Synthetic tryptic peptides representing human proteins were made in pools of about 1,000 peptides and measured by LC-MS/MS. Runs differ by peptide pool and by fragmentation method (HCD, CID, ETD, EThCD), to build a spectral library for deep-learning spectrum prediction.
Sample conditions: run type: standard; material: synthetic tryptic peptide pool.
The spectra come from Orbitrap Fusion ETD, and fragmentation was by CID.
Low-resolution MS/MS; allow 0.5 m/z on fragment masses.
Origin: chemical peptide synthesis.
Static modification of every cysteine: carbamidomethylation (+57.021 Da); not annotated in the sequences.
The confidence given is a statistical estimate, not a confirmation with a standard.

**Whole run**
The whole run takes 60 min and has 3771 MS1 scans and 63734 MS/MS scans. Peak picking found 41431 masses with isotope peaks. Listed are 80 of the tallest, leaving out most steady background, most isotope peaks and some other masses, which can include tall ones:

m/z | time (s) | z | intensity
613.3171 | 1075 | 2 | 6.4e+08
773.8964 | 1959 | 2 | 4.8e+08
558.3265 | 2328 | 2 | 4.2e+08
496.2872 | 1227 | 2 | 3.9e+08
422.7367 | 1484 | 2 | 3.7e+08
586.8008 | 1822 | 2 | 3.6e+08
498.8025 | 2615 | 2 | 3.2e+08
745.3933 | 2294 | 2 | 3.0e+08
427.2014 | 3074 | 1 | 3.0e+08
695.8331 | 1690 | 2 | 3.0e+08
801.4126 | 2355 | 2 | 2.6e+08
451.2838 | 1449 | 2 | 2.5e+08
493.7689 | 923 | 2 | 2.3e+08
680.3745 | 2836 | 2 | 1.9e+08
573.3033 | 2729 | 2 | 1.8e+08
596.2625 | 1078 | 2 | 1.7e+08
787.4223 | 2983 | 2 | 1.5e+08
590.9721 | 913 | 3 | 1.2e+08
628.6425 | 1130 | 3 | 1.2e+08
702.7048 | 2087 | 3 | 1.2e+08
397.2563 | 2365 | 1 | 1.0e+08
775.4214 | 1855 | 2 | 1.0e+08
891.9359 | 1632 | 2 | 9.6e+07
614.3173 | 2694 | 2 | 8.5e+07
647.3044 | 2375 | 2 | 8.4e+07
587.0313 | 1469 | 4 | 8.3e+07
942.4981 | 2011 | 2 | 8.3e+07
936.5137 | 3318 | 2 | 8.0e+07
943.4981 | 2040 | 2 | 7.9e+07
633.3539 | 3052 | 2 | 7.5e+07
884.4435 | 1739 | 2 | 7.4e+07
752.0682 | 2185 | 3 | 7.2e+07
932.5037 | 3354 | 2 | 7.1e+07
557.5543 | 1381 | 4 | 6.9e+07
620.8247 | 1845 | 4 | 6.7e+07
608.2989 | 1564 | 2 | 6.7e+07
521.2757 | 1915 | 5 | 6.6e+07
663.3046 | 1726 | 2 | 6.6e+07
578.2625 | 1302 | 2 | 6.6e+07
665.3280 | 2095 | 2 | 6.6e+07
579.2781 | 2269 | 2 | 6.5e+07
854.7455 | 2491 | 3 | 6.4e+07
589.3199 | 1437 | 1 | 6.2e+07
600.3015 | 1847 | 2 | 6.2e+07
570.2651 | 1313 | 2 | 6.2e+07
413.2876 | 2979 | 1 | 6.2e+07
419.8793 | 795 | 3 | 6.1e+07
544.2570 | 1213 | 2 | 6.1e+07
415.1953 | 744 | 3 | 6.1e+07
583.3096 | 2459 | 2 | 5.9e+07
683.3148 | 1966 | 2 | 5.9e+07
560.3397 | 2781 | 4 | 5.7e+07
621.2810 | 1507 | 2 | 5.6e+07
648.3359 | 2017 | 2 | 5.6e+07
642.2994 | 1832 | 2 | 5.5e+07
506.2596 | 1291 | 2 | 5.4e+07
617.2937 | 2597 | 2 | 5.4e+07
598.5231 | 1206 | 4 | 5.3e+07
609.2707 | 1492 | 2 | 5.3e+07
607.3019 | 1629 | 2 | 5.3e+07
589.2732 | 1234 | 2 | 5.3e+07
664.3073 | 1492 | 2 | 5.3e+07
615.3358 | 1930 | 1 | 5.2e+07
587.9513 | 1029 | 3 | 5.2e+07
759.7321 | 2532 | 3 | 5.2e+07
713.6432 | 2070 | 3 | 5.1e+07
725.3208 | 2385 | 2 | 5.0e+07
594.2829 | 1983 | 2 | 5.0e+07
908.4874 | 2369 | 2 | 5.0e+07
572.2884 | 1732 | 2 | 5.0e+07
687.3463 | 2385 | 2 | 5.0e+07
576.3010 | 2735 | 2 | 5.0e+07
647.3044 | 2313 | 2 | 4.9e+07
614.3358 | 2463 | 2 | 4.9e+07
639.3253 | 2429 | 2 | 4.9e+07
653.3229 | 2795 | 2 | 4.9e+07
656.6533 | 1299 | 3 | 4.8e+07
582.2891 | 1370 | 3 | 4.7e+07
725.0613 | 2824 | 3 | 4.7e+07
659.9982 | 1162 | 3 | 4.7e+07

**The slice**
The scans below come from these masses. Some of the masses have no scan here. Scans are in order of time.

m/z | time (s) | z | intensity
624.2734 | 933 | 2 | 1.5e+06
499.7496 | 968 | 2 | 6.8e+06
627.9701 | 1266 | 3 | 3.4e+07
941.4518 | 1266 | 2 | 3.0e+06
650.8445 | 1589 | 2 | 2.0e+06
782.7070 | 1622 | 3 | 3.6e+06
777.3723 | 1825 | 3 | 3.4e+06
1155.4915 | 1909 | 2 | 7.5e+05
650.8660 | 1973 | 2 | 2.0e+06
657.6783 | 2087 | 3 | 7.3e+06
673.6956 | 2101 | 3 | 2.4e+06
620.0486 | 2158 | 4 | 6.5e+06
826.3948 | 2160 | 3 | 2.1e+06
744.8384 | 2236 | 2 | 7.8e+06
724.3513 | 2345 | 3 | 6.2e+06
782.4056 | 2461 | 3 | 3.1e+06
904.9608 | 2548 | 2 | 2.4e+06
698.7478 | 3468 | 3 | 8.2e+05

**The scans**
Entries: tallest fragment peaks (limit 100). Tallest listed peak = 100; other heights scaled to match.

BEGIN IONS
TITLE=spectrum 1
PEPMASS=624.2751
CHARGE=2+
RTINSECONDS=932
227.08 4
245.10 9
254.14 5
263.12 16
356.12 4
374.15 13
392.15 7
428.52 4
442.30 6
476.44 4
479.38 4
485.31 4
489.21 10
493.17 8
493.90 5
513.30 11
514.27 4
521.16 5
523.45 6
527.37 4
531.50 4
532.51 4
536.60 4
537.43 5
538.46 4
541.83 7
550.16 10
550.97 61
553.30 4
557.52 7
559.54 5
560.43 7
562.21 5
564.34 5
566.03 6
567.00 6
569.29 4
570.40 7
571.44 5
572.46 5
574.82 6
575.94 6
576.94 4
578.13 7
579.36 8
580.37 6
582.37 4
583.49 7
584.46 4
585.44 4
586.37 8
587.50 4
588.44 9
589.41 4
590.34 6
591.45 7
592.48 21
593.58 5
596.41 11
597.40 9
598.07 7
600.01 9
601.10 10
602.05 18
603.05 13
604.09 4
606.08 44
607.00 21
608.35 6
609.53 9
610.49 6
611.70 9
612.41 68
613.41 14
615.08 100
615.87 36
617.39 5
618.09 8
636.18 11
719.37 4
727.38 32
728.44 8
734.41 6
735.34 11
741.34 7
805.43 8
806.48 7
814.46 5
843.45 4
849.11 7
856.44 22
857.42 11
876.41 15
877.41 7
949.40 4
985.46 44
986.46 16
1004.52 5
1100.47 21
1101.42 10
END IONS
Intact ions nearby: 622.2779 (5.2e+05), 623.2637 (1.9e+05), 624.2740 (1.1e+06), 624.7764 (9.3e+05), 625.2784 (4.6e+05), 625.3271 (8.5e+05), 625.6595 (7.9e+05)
Interpreted peaks: 263.12 is y2 | 392.15 is y3 | 521.16 is y4 | 636.18 is y5 | 735.34 is y6 | 254.14 is b2 | 442.30 is b4 | 513.30 is b5 | 612.41 is b6 | 727.38 is b7 | 856.44 is b8 | 985.46 is b9 | 1100.47 is b10 | 550.97 is b10(2+) | 245.10 is y2-18 | 374.15 is y3-18 | 485.31 is a5 | 615.08 is precursor-18(2+) | 514.27 is b5 isotope | 613.41 is b6 isotope | 728.44 is b7 isotope | 857.42 is b8 isotope | 986.46 is b9 isotope | 1101.42 is b10 isotope
Putative peptide: RPSTAVDEEDE
Posterior probability: 0.99

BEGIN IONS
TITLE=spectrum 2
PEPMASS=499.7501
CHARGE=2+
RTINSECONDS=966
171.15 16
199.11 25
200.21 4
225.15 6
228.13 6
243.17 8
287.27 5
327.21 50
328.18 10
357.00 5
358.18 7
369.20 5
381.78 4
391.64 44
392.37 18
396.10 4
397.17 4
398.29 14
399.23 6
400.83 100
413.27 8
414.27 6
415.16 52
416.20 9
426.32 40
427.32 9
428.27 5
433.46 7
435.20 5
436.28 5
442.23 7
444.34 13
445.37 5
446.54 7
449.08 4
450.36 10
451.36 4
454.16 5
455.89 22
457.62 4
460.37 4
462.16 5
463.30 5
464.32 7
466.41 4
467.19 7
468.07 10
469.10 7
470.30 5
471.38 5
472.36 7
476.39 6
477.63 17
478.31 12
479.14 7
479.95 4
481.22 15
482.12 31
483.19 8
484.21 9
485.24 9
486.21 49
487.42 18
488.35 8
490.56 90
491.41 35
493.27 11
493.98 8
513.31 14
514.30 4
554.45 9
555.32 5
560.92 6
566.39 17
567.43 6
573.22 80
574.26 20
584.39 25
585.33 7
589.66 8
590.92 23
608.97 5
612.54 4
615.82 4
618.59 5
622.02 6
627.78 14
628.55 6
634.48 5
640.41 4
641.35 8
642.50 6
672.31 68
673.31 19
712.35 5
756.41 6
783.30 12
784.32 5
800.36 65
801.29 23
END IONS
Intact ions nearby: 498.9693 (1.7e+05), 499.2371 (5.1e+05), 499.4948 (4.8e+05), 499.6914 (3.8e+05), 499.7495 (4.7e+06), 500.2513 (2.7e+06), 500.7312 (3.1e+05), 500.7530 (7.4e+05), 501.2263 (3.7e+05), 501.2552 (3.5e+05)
Interpreted peaks: 243.17 is y2 | 358.18 is y3 | 415.16 is y4 | 486.21 is y5 | 573.22 is y6 | 672.31 is y7 | 800.36 is y8 | 400.83 is y8(2+) | 450.36 is y9(2+) | 199.11 is b2 | 327.21 is b3 | 426.32 is b4 | 513.31 is b5 | 584.39 is b6 | 641.35 is b7 | 756.41 is b8 | 225.15 is y2-18 | 397.17 is y4-18 | 783.30 is y8-17 | 566.39 is b6-18 | 171.15 is a2 | 398.29 is a4 | 490.56 is precursor-18(2+) | 416.20 is y4 isotope | 427.32 is b4 isotope | 514.30 is b5 isotope | 567.43 is b6-18 isotope | 574.26 is y6 isotope | 585.33 is b6 isotope | 673.31 is y7 isotope | 784.32 is y8-17 isotope | 801.29 is y8 isotope
Putative peptide: VVQVSAGDSH
Posterior probability: 0.99

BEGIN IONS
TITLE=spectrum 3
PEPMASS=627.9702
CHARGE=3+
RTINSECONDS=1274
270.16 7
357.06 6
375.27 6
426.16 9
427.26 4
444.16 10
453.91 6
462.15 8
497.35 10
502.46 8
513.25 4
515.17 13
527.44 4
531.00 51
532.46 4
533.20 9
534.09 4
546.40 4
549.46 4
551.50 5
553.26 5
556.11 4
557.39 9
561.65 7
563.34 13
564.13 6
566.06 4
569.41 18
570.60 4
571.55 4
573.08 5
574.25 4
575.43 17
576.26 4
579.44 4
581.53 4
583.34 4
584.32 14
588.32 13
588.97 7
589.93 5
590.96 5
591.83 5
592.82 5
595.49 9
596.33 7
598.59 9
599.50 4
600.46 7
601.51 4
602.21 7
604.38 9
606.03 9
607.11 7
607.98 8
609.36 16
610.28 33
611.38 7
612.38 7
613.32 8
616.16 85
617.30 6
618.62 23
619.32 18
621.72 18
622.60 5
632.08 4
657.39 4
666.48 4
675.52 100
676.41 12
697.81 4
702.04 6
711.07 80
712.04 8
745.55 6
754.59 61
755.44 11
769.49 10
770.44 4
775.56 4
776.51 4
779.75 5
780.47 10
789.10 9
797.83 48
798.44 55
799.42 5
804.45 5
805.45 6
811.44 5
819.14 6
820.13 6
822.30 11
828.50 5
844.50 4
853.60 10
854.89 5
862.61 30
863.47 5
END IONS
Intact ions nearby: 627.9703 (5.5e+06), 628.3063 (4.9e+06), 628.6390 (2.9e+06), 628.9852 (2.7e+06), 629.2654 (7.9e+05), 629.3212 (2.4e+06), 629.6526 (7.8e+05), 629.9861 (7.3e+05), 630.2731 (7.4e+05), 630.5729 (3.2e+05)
Interpreted peaks: 769.49 is y7 | 502.46 is y9(2+) | 531.00 is y10(2+) | 588.32 is y11(2+) | 675.52 is y13(2+) | 711.07 is y14(2+) | 754.59 is y15(2+) | 797.83 is y16(2+) | 862.61 is y17(2+) | 575.43 is y17(3+) | 375.27 is b4 | 462.15 is b5 | 533.20 is b6 | 822.30 is b9 | 557.39 is b12(2+) | 606.03 is b13(2+) | 444.16 is b5-18 | 515.17 is b6-18 | 534.09 is b6 isotope | 770.44 is y7 isotope
Putative peptide: ASESSASSDGPHPVITPSR
Posterior probability: 0.99

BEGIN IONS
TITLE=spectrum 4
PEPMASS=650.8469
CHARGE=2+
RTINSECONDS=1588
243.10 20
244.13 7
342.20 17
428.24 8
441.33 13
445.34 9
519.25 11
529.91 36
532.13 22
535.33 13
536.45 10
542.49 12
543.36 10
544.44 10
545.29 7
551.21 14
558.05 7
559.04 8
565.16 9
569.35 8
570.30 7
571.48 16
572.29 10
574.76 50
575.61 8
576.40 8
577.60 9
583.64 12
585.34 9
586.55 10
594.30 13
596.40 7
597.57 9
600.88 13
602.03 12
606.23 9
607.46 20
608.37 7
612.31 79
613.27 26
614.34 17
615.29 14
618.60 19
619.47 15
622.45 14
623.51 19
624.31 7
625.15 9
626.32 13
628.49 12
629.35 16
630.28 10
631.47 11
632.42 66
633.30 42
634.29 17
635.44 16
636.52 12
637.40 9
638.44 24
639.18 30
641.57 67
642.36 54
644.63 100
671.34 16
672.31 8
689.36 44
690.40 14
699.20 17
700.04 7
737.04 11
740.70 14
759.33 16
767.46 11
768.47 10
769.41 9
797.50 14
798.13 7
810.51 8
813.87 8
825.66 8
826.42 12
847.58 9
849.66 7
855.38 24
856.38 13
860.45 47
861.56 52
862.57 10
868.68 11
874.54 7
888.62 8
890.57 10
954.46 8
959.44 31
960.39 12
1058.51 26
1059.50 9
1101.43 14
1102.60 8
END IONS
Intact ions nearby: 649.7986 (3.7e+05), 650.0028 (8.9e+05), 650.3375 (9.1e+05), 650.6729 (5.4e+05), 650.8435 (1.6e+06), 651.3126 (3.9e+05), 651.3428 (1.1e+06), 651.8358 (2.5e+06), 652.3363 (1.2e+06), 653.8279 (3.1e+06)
Interpreted peaks: 244.13 is y2 | 428.24 is y4 | 612.31 is y6 | 759.33 is y7 | 860.45 is y8 | 959.44 is y9 | 1058.51 is y10 | 529.91 is y10(2+) | 243.10 is b2 | 342.20 is b3 | 441.33 is b4 | 689.36 is b6 | 671.34 is b6-18 | 855.38 is b8-18 | 594.30 is y6-18 or y11(2+) | 641.57 is precursor-18(2+) | 613.27 is y6 isotope | 672.31 is b6-18 isotope | 690.40 is b6 isotope | 856.38 is b8-18 isotope | 960.39 is y9 isotope | 1059.50 is y10 isotope
Putative peptide: LEVVTM[Oxidation]PSPSPK
Posterior probability: 0.99

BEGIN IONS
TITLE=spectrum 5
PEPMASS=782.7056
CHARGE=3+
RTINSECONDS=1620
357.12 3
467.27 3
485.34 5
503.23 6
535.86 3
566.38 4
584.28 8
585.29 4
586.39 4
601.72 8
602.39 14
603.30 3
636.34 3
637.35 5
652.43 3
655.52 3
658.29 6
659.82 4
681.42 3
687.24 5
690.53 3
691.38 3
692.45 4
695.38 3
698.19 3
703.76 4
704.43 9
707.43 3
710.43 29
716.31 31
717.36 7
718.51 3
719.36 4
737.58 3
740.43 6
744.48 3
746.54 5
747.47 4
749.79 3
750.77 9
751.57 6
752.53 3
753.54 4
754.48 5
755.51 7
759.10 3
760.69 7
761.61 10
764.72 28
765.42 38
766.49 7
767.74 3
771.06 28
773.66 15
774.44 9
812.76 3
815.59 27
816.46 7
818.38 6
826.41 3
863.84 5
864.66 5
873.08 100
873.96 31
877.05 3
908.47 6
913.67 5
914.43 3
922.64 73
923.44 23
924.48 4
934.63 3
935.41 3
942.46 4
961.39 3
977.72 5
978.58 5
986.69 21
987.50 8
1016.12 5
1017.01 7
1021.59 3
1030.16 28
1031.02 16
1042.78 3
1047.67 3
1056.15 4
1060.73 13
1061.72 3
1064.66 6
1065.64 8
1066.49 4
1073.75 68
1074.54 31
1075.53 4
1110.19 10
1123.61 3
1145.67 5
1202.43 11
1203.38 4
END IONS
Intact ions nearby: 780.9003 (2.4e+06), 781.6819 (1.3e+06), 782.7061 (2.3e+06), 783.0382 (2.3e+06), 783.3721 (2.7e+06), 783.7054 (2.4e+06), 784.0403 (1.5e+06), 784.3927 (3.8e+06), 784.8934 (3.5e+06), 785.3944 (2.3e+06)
Interpreted peaks: 695.38 is y6 | 942.46 is y8 | 764.72 is y13(2+) | 815.59 is y14(2+) | 873.08 is y15(2+) | 922.64 is y16(2+) | 986.69 is y17(2+) | 1030.16 is y18(2+) | 1073.75 is y19(2+) | 503.23 is b5 | 602.39 is b6 | 818.38 is b8 | 584.28 is b6-18 | 716.31 is y12(2+) or y19(3+) | 603.30 is b6 isotope
Putative peptide: SLSSQVDTPIM[Oxidation]TKSCVTSCTK
Posterior probability: 0.99

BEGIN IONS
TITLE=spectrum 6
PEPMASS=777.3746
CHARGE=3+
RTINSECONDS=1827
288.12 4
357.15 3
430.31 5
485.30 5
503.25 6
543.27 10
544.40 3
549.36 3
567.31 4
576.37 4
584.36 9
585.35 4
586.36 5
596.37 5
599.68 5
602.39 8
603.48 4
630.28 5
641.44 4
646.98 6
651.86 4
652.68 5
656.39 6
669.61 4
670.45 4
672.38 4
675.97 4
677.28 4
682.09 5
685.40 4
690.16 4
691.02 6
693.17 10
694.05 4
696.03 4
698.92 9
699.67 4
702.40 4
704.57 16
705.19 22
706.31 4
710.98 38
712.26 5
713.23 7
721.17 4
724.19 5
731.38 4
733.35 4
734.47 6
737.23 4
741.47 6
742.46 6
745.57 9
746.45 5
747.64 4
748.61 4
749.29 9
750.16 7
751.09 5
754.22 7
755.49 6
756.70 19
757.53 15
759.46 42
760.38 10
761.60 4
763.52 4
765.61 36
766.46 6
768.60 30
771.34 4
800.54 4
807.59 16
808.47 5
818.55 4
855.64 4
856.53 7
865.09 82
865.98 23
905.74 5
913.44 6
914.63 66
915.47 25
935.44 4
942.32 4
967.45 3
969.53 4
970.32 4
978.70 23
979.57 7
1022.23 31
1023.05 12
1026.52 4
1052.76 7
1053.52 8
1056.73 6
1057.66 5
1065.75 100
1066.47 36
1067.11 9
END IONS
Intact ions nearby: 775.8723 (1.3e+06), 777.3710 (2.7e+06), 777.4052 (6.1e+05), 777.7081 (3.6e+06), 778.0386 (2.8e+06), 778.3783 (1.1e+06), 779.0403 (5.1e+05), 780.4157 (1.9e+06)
Compared with scan 5, the neutral mass is about 15.99 Da lighter. The peaks in common include that scan's b5, b6 and y8. Moved by the same mass, divided by the ion's charge: scan 5's y13(2+) to 756.70, y14(2+) to 807.59, y15(2+) to 865.09, y16(2+) to 914.63, y17(2+) to 978.70.
Interpreted peaks: 596.37 is y5 | 942.32 is y8 | 756.70 is y13(2+) | 807.59 is y14(2+) | 865.09 is y15(2+) | 914.63 is y16(2+) | 978.70 is y17(2+) | 1022.23 is y18(2+) | 1065.75 is y19(2+) | 710.98 is y19(3+) | 288.12 is b3 | 503.25 is b5 | 602.39 is b6 | 584.36 is b6-18 | 603.48 is b6 isotope
Putative peptide: SLSSQVDTPIMTKSCVTSCTK
Posterior probability: 0.99

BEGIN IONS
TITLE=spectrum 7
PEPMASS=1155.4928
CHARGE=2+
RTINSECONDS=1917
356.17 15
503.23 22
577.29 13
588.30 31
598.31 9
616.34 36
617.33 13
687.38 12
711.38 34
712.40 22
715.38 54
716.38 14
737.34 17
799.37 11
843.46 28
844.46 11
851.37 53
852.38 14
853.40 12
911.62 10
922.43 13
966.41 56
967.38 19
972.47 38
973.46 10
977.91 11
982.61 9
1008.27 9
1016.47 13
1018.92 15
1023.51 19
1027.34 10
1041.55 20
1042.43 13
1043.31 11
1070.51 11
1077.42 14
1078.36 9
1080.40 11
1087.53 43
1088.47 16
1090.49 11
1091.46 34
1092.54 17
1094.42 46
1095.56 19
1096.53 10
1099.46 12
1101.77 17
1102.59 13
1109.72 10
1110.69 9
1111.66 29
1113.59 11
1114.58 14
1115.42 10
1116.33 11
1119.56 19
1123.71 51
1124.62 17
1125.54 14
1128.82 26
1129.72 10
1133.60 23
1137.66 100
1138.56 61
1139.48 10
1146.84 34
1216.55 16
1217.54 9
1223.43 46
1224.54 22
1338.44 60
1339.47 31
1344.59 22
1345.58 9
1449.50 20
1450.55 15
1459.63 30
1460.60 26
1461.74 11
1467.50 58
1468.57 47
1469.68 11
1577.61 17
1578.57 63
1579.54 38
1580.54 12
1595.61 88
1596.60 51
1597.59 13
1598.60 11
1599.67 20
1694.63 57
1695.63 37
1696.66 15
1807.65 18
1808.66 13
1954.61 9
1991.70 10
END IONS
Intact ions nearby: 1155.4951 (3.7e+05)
Interpreted peaks: 577.29 is y5 | 737.34 is y6 | 851.37 is y7 | 966.41 is y8 | 1094.42 is y9 | 1223.43 is y10 | 1338.44 is y11 | 1467.50 is y12 | 1595.61 is y13 | 1694.63 is y14 | 1807.65 is y15 | 977.91 is y16(2+) | 356.17 is b3 | 503.23 is b4 | 616.34 is b5 | 715.38 is b6 | 843.46 is b7 | 972.47 is b8 | 1087.53 is b9 | 1216.55 is b10 | 1344.59 is b11 | 1459.63 is b12 | 1991.70 is b16 | 1077.42 is y9-17 | 1449.50 is y12-18 | 1577.61 is y13-18 | 1578.57 is y13-17 | 598.31 is b5-18 | 1070.51 is b9-17 | 588.30 is a5 | 687.38 is a6 | 1146.84 is precursor-18(2+) | 617.33 is b5 isotope | 716.38 is b6 isotope | 844.46 is b7 isotope | 852.38 is y7 isotope | 967.38 is y8 isotope | 973.46 is b8 isotope | 1078.36 is y9-17 isotope | 1088.47 is b9 isotope | 1095.56 is y9 isotope | 1217.54 is b10 isotope | 1224.54 is y10 isotope | 1339.47 is y11 isotope | 1345.58 is b11 isotope | 1460.60 is b12 isotope | 1468.57 is y12 isotope | 1579.54 is y13-17 isotope | 1596.60 is y13 isotope | 1695.63 is y14 isotope | 1808.66 is y15 isotope
Putative peptide: PEEFLVQEDEQDNCEETAK
Posterior probability: 0.99

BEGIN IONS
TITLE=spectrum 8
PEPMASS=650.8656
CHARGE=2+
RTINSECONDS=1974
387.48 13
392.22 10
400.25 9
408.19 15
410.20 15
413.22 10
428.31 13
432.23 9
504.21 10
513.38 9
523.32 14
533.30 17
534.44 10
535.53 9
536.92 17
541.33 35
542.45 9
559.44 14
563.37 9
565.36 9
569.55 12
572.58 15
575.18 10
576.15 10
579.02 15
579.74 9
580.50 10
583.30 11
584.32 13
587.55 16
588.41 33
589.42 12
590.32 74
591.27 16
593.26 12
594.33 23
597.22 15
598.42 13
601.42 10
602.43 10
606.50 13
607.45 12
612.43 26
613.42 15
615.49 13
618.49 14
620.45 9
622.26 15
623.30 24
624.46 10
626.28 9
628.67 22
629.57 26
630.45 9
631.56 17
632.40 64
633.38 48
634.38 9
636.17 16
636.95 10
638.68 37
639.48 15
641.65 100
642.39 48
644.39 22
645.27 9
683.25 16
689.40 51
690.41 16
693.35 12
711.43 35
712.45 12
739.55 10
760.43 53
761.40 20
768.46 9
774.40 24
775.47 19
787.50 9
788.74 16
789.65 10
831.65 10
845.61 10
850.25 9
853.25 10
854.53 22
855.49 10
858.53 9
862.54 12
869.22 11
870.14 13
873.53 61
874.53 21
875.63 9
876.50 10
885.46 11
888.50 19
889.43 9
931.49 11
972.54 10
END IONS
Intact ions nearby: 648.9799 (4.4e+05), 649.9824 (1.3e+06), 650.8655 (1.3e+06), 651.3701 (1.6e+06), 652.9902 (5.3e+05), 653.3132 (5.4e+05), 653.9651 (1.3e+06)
Interpreted peaks: 432.23 is y4 | 533.30 is y5 | 590.32 is y6 | 689.40 is y7 | 760.43 is y8 | 873.53 is y9 | 972.54 is y10 | 428.31 is b5 | 541.33 is b6 | 612.43 is b7 | 711.43 is b8 | 768.46 is b9 | 410.20 is b5-18 | 523.32 is b6-18 | 594.33 is b7-18 | 400.25 is a5 | 641.65 is precursor-18(2+) | 542.45 is b6 isotope | 591.27 is y6 isotope | 690.41 is y7 isotope | 712.45 is b8 isotope | 761.40 is y8 isotope | 874.53 is y9 isotope
Putative peptide: PSGSVLAVGTVTGR
Posterior probability: 0.99

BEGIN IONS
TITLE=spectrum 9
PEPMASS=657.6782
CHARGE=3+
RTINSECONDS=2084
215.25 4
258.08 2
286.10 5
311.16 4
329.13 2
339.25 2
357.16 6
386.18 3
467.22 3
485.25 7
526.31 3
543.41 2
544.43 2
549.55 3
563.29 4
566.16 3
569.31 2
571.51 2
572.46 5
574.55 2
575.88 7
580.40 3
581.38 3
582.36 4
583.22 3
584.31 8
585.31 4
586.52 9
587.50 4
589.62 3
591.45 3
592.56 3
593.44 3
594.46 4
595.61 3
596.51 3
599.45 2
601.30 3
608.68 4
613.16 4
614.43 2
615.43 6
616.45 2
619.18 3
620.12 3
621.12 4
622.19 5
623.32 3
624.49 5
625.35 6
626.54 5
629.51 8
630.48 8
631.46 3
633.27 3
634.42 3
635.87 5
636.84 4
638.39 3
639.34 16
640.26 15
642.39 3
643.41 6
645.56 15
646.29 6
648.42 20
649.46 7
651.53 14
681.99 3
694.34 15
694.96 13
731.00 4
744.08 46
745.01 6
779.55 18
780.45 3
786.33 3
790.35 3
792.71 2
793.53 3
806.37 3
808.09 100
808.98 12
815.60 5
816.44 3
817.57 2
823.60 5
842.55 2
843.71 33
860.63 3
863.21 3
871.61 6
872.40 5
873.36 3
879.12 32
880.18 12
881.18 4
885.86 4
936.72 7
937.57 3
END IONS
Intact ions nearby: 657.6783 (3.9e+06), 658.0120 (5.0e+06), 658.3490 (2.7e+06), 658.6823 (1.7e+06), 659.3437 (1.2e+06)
Interpreted peaks: 615.43 is y5 | 630.48 is y10(2+) | 744.08 is y12(2+) | 779.55 is y13(2+) | 808.09 is y14(2+) | 843.71 is y15(2+) | 879.12 is y16(2+) | 586.52 is y16(3+) | 286.10 is b3 | 357.16 is b4 | 485.25 is b6 | 584.31 is b7 | 694.34 is y11(2+) or b8-18 | 585.31 is b7 isotope | 616.45 is y5 isotope
Putative peptide: VDAAGAVKPQCCVDIVIR
Posterior probability: 0.99

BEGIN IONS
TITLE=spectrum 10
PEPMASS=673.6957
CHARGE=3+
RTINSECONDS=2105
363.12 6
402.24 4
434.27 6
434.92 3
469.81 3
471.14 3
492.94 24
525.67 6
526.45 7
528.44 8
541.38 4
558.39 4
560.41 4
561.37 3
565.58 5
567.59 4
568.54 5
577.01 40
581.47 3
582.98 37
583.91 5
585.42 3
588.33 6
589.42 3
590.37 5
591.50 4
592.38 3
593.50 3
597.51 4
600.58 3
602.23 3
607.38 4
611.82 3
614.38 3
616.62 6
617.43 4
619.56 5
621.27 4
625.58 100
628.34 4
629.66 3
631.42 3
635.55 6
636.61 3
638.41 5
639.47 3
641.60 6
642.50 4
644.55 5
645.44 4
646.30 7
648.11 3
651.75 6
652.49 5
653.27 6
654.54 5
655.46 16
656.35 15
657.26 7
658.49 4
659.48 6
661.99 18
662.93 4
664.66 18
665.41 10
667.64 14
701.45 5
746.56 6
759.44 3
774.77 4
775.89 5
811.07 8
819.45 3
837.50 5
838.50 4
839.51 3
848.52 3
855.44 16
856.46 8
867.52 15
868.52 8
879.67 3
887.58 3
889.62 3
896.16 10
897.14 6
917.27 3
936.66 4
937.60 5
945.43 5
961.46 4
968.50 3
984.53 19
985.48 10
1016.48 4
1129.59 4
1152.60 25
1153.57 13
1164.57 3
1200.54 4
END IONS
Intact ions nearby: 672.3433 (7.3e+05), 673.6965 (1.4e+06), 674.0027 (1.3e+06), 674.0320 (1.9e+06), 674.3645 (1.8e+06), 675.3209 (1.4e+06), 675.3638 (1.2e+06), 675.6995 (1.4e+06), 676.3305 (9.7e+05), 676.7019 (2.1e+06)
Interpreted peaks: 528.44 is y6 | 867.52 is y9 | 1164.57 is y12 | 582.98 is y12(2+) | 363.12 is b3 | 590.37 is b6 | 855.44 is b9 | 1152.60 is b12 | 577.01 is b12(2+) | 625.58 is b13(2+) | 856.46 is b9 isotope | 868.52 is y9 isotope | 1153.57 is b12 isotope
Putative peptide: HPQGLGPPAPEAPELGGPGLK
Posterior probability: 0.99

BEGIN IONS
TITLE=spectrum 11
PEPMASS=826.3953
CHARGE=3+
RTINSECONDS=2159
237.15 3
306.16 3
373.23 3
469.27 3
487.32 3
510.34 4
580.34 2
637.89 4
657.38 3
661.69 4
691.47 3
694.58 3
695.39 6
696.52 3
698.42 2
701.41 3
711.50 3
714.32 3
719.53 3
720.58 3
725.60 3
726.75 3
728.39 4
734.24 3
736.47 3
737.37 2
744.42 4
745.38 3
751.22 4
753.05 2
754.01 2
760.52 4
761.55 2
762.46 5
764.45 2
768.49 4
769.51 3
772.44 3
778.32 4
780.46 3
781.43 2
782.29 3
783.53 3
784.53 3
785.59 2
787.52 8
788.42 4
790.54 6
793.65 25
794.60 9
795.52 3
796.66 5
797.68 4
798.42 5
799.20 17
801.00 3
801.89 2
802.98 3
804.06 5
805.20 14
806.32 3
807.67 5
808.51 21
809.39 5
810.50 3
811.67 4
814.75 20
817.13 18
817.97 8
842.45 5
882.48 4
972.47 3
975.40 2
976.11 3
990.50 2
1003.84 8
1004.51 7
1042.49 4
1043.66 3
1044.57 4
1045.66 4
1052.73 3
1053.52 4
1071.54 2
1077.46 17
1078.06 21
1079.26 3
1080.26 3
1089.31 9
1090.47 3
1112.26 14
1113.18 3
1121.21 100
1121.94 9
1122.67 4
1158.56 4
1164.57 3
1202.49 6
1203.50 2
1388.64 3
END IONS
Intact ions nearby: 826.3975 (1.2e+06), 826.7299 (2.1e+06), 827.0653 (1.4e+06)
Interpreted peaks: 373.23 is y3 | 657.38 is y5 | 728.39 is y6 | 842.45 is y7 | 1042.49 is y9 | 1202.49 is y10 | 1388.64 is y12 | 1003.84 is y18(2+) | 1077.46 is y19(2+) | 1121.21 is y20(2+) | 793.65 is y21(3+) | 237.15 is b2 | 714.32 is b7 | 990.50 is b9 | 1089.31 is b10 | 1112.26 is y20-18(2+) | 306.16 is b3-18 | 972.47 is b9-18 | 1071.54 is b10-18 | 1090.47 is b10 isotope | 1203.50 is y10 isotope
Putative peptide: VHSFGGEYLVSVCSINAM[Oxidation]HPTR
Posterior probability: 0.99

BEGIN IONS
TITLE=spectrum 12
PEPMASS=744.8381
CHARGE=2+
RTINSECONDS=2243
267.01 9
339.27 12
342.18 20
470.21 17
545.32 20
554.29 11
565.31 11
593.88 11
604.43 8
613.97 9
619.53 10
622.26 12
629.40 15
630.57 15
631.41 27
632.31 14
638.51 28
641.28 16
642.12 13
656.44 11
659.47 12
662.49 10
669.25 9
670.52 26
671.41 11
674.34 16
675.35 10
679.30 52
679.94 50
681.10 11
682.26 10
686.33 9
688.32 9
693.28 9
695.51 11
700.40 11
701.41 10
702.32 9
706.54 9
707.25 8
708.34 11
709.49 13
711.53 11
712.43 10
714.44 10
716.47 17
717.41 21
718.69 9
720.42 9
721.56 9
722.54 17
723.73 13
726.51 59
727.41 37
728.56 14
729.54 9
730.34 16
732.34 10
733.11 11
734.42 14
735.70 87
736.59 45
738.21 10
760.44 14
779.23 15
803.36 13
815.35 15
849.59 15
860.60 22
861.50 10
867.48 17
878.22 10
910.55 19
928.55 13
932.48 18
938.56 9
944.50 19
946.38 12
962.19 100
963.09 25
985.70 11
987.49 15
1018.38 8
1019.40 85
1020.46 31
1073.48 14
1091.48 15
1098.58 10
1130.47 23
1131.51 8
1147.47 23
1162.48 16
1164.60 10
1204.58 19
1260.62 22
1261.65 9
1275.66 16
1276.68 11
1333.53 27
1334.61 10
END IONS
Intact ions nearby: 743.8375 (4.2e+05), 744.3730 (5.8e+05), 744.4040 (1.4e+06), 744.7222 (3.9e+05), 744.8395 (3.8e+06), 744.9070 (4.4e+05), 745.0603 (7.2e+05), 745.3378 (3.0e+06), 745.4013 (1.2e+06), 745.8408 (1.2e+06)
Interpreted peaks: 545.32 is y4 | 674.34 is y5 | 803.36 is y6 | 932.48 is y7 | 1019.40 is y8 | 1147.47 is y9 | 1260.62 is y10 | 679.30 is y11(2+) | 342.18 is b3 | 470.21 is b4 | 686.33 is b6 | 815.35 is b7 | 944.50 is b8 | 1091.48 is b9 | 1204.58 is b10 | 1333.53 is b11 | 1130.47 is y9-17 | 1073.48 is b9-18 | 735.70 is precursor-18(2+) | 1020.46 is y8 isotope | 1131.51 is y9-17 isotope | 1261.65 is y10 isotope | 1334.61 is b11 isotope
Putative peptide: MPLQSEEEFIEH
Posterior probability: 0.50
Other contenders: MPLQSEEEFLEH (prob. 0.50)

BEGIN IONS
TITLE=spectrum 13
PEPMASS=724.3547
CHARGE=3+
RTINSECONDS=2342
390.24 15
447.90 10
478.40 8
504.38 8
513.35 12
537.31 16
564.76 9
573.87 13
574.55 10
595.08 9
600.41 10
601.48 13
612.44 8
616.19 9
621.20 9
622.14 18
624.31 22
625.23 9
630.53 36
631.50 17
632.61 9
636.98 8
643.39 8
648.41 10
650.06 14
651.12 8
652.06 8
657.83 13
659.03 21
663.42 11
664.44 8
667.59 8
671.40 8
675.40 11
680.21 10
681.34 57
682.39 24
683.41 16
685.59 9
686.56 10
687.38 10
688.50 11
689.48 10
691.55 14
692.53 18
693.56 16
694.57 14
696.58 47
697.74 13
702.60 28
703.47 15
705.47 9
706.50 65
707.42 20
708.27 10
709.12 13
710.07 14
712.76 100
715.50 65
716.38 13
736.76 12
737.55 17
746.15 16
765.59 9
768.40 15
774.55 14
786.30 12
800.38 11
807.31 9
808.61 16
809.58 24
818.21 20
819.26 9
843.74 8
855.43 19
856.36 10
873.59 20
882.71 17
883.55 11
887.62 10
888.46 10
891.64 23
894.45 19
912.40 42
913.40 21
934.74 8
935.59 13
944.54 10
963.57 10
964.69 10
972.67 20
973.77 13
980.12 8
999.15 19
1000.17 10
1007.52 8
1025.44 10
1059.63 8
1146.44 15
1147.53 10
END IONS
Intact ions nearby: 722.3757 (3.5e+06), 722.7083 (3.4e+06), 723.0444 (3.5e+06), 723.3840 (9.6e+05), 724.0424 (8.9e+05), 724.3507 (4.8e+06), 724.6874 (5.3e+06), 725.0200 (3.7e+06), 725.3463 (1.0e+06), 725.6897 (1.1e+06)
Interpreted peaks: 390.24 is y3 | 537.31 is y4 | 624.31 is y5 | 681.34 is y6 | 768.40 is y7 | 855.43 is y8 | 912.40 is y9 | 1025.44 is y10 | 513.35 is y10(2+) | 686.56 is y13(2+) | 600.41 is b5 | 687.38 is b6 | 800.38 is b7 | 1146.44 is b10 | 573.87 is b10(2+) | 630.53 is b11(2+) | 659.03 is b12(2+) | 702.60 is b13(2+) | 746.15 is b14(2+) | 774.55 is b15(2+) | 934.74 is b18(2+) | 999.15 is b19(2+) | 625.23 is y5 isotope | 682.39 is y6 isotope | 856.36 is y8 isotope | 913.40 is y9 isotope | 1147.53 is b10 isotope
Putative peptide: KEDNLSLSCVIGSSGSFSQR
Posterior probability: 0.99

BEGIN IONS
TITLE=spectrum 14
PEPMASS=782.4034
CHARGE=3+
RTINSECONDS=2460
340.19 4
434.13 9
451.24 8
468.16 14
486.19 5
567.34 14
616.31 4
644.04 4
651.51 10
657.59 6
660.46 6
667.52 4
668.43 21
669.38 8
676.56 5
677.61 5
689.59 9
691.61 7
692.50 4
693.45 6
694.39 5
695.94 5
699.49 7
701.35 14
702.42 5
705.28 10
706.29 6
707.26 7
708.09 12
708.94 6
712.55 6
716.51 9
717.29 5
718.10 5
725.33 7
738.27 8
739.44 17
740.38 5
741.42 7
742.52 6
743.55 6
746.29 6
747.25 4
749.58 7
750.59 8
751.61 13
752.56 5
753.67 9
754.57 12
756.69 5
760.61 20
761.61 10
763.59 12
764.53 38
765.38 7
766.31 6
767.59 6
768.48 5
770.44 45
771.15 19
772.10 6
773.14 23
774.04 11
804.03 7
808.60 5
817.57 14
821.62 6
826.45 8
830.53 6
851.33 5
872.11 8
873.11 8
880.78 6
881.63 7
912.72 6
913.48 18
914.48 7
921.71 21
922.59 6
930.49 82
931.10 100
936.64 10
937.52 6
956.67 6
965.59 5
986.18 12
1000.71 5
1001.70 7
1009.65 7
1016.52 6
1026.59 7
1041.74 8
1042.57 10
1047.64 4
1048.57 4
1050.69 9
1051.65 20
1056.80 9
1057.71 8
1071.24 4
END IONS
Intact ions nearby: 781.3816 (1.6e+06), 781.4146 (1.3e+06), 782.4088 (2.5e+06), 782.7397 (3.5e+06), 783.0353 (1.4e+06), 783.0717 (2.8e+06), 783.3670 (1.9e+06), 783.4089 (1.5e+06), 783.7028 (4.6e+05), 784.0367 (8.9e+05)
Interpreted peaks: 567.34 is y5 | 668.43 is y6 | 739.44 is y7 | 826.45 is y8 | 913.48 is y9 | 1026.59 is y10 | 817.57 is y15(2+) | 930.49 is y17(2+) | 1051.65 is y19(2+) | 486.19 is b4 | 1056.80 is b19(2+) | 468.16 is b4-18 | 708.09 is b12-18(2+) | 751.61 is b13-18(2+) | 1042.57 is b9-17 or y19-18(2+) | 669.38 is y6 isotope | 740.38 is y7 isotope | 914.48 is y9 isotope
Putative peptide: ENNQPEPLHLFLSSATPVHSK
Posterior probability: 0.99

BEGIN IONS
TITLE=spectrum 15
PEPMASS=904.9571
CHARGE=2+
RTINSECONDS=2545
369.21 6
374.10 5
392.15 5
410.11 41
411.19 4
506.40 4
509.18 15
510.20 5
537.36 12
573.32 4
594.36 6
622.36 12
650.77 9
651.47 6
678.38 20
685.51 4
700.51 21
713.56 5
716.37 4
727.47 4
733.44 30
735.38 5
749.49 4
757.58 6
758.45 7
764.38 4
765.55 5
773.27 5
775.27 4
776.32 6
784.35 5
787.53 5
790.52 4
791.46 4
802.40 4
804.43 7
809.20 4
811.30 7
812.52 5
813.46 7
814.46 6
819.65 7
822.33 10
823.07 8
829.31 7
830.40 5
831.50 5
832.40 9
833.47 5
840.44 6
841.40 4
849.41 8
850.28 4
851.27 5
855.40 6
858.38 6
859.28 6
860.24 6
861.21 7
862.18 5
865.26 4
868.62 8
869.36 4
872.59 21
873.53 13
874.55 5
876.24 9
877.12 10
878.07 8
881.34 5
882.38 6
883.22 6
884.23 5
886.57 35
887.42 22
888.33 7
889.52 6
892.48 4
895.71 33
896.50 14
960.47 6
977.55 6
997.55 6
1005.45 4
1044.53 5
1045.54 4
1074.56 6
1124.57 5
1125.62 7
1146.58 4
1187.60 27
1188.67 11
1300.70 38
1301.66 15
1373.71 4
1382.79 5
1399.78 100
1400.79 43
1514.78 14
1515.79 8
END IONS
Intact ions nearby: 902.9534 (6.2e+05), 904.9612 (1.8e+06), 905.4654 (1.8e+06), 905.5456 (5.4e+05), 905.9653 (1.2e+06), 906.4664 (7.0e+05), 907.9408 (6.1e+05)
Interpreted peaks: 410.11 is y3 | 509.18 is y4 | 622.36 is y5 | 735.38 is y6 | 849.41 is y7 | 977.55 is y8 | 1124.57 is y9 | 832.40 is b8 | 1074.56 is b10 | 1187.60 is b11 | 1300.70 is b12 | 650.77 is b12(2+) | 1399.78 is b13 | 700.51 is b13(2+) | 1514.78 is b14 | 822.33 is b15(2+) | 392.15 is y3-18 | 1382.79 is b13-17 | 804.43 is a8 | 895.71 is precursor-18(2+) | 411.19 is y3 isotope | 510.20 is y4 isotope | 833.47 is b8 isotope | 850.28 is y7 isotope | 1188.67 is b11 isotope | 1301.66 is b12 isotope | 1400.79 is b13 isotope | 1515.79 is b14 isotope
Putative peptide: AVVESQAFKNILVDEM[Oxidation]
Posterior probability: 0.99

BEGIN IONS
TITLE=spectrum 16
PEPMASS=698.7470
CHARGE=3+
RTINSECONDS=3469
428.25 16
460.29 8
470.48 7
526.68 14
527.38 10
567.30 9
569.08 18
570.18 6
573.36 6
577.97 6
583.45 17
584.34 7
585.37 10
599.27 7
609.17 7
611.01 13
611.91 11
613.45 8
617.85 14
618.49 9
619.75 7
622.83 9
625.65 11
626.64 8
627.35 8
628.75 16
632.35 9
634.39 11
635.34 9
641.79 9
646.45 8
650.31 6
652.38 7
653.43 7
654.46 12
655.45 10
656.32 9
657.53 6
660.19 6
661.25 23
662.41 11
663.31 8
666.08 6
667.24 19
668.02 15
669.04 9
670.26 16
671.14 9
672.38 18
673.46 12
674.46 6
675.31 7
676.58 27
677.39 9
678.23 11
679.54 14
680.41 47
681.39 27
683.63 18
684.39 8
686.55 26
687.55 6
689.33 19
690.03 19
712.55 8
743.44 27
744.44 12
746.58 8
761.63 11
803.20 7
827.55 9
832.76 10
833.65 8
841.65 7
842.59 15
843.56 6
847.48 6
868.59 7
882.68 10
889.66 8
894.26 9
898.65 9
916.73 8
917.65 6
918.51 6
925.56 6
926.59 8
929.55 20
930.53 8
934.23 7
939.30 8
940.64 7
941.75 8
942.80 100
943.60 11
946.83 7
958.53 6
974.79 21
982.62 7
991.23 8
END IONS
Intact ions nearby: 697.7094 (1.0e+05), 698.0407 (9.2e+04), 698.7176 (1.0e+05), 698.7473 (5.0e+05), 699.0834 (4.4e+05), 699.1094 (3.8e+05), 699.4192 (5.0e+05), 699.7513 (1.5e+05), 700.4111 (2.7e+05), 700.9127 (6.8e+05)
Interpreted peaks: 460.29 is y4 | 573.36 is y5 | 672.38 is y6 | 743.44 is y7 | 842.59 is y8 | 929.55 is y9 | 894.26 is y18(2+) | 942.80 is y19(2+) | 991.23 is y20(2+) | 583.45 is b12(2+) | 676.58 is b14(2+) | 761.63 is b16(2+) | 882.68 is b18(2+) | 974.79 is b20(2+) | 744.44 is y7 isotope | 843.56 is y8 isotope | 930.53 is y9 isotope
Putative peptide: LPPPSPAHLAALSVAVIELAK
Posterior probability: 0.99

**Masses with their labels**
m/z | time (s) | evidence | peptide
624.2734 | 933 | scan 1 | RPSTAVDEEDE
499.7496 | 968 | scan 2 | VVQVSAGDSH
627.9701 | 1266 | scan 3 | ASESSASSDGPHPVITPSR
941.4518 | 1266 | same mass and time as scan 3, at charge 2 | ASESSASSDGPHPVITPSR
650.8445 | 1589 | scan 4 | LEVVTM[Oxidation]PSPSPK
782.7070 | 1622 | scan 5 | SLSSQVDTPIM[Oxidation]TKSCVTSCTK
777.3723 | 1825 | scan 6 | SLSSQVDTPIMTKSCVTSCTK
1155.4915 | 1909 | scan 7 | PEEFLVQEDEQDNCEETAK
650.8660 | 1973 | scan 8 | PSGSVLAVGTVTGR
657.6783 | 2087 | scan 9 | VDAAGAVKPQCCVDIVIR
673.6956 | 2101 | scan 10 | HPQGLGPPAPEAPELGGPGLK
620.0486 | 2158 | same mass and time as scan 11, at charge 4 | VHSFGGEYLVSVCSINAM[Oxidation]HPTR
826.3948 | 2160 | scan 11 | VHSFGGEYLVSVCSINAM[Oxidation]HPTR
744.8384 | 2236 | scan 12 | MPLQSEEEFIEH (I or L uncertain)
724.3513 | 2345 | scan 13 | KEDNLSLSCVIGSSGSFSQR
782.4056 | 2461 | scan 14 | ENNQPEPLHLFLSSATPVHSK
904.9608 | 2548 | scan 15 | AVVESQAFKNILVDEM[Oxidation]
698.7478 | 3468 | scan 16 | LPPPSPAHLAALSVAVIELAK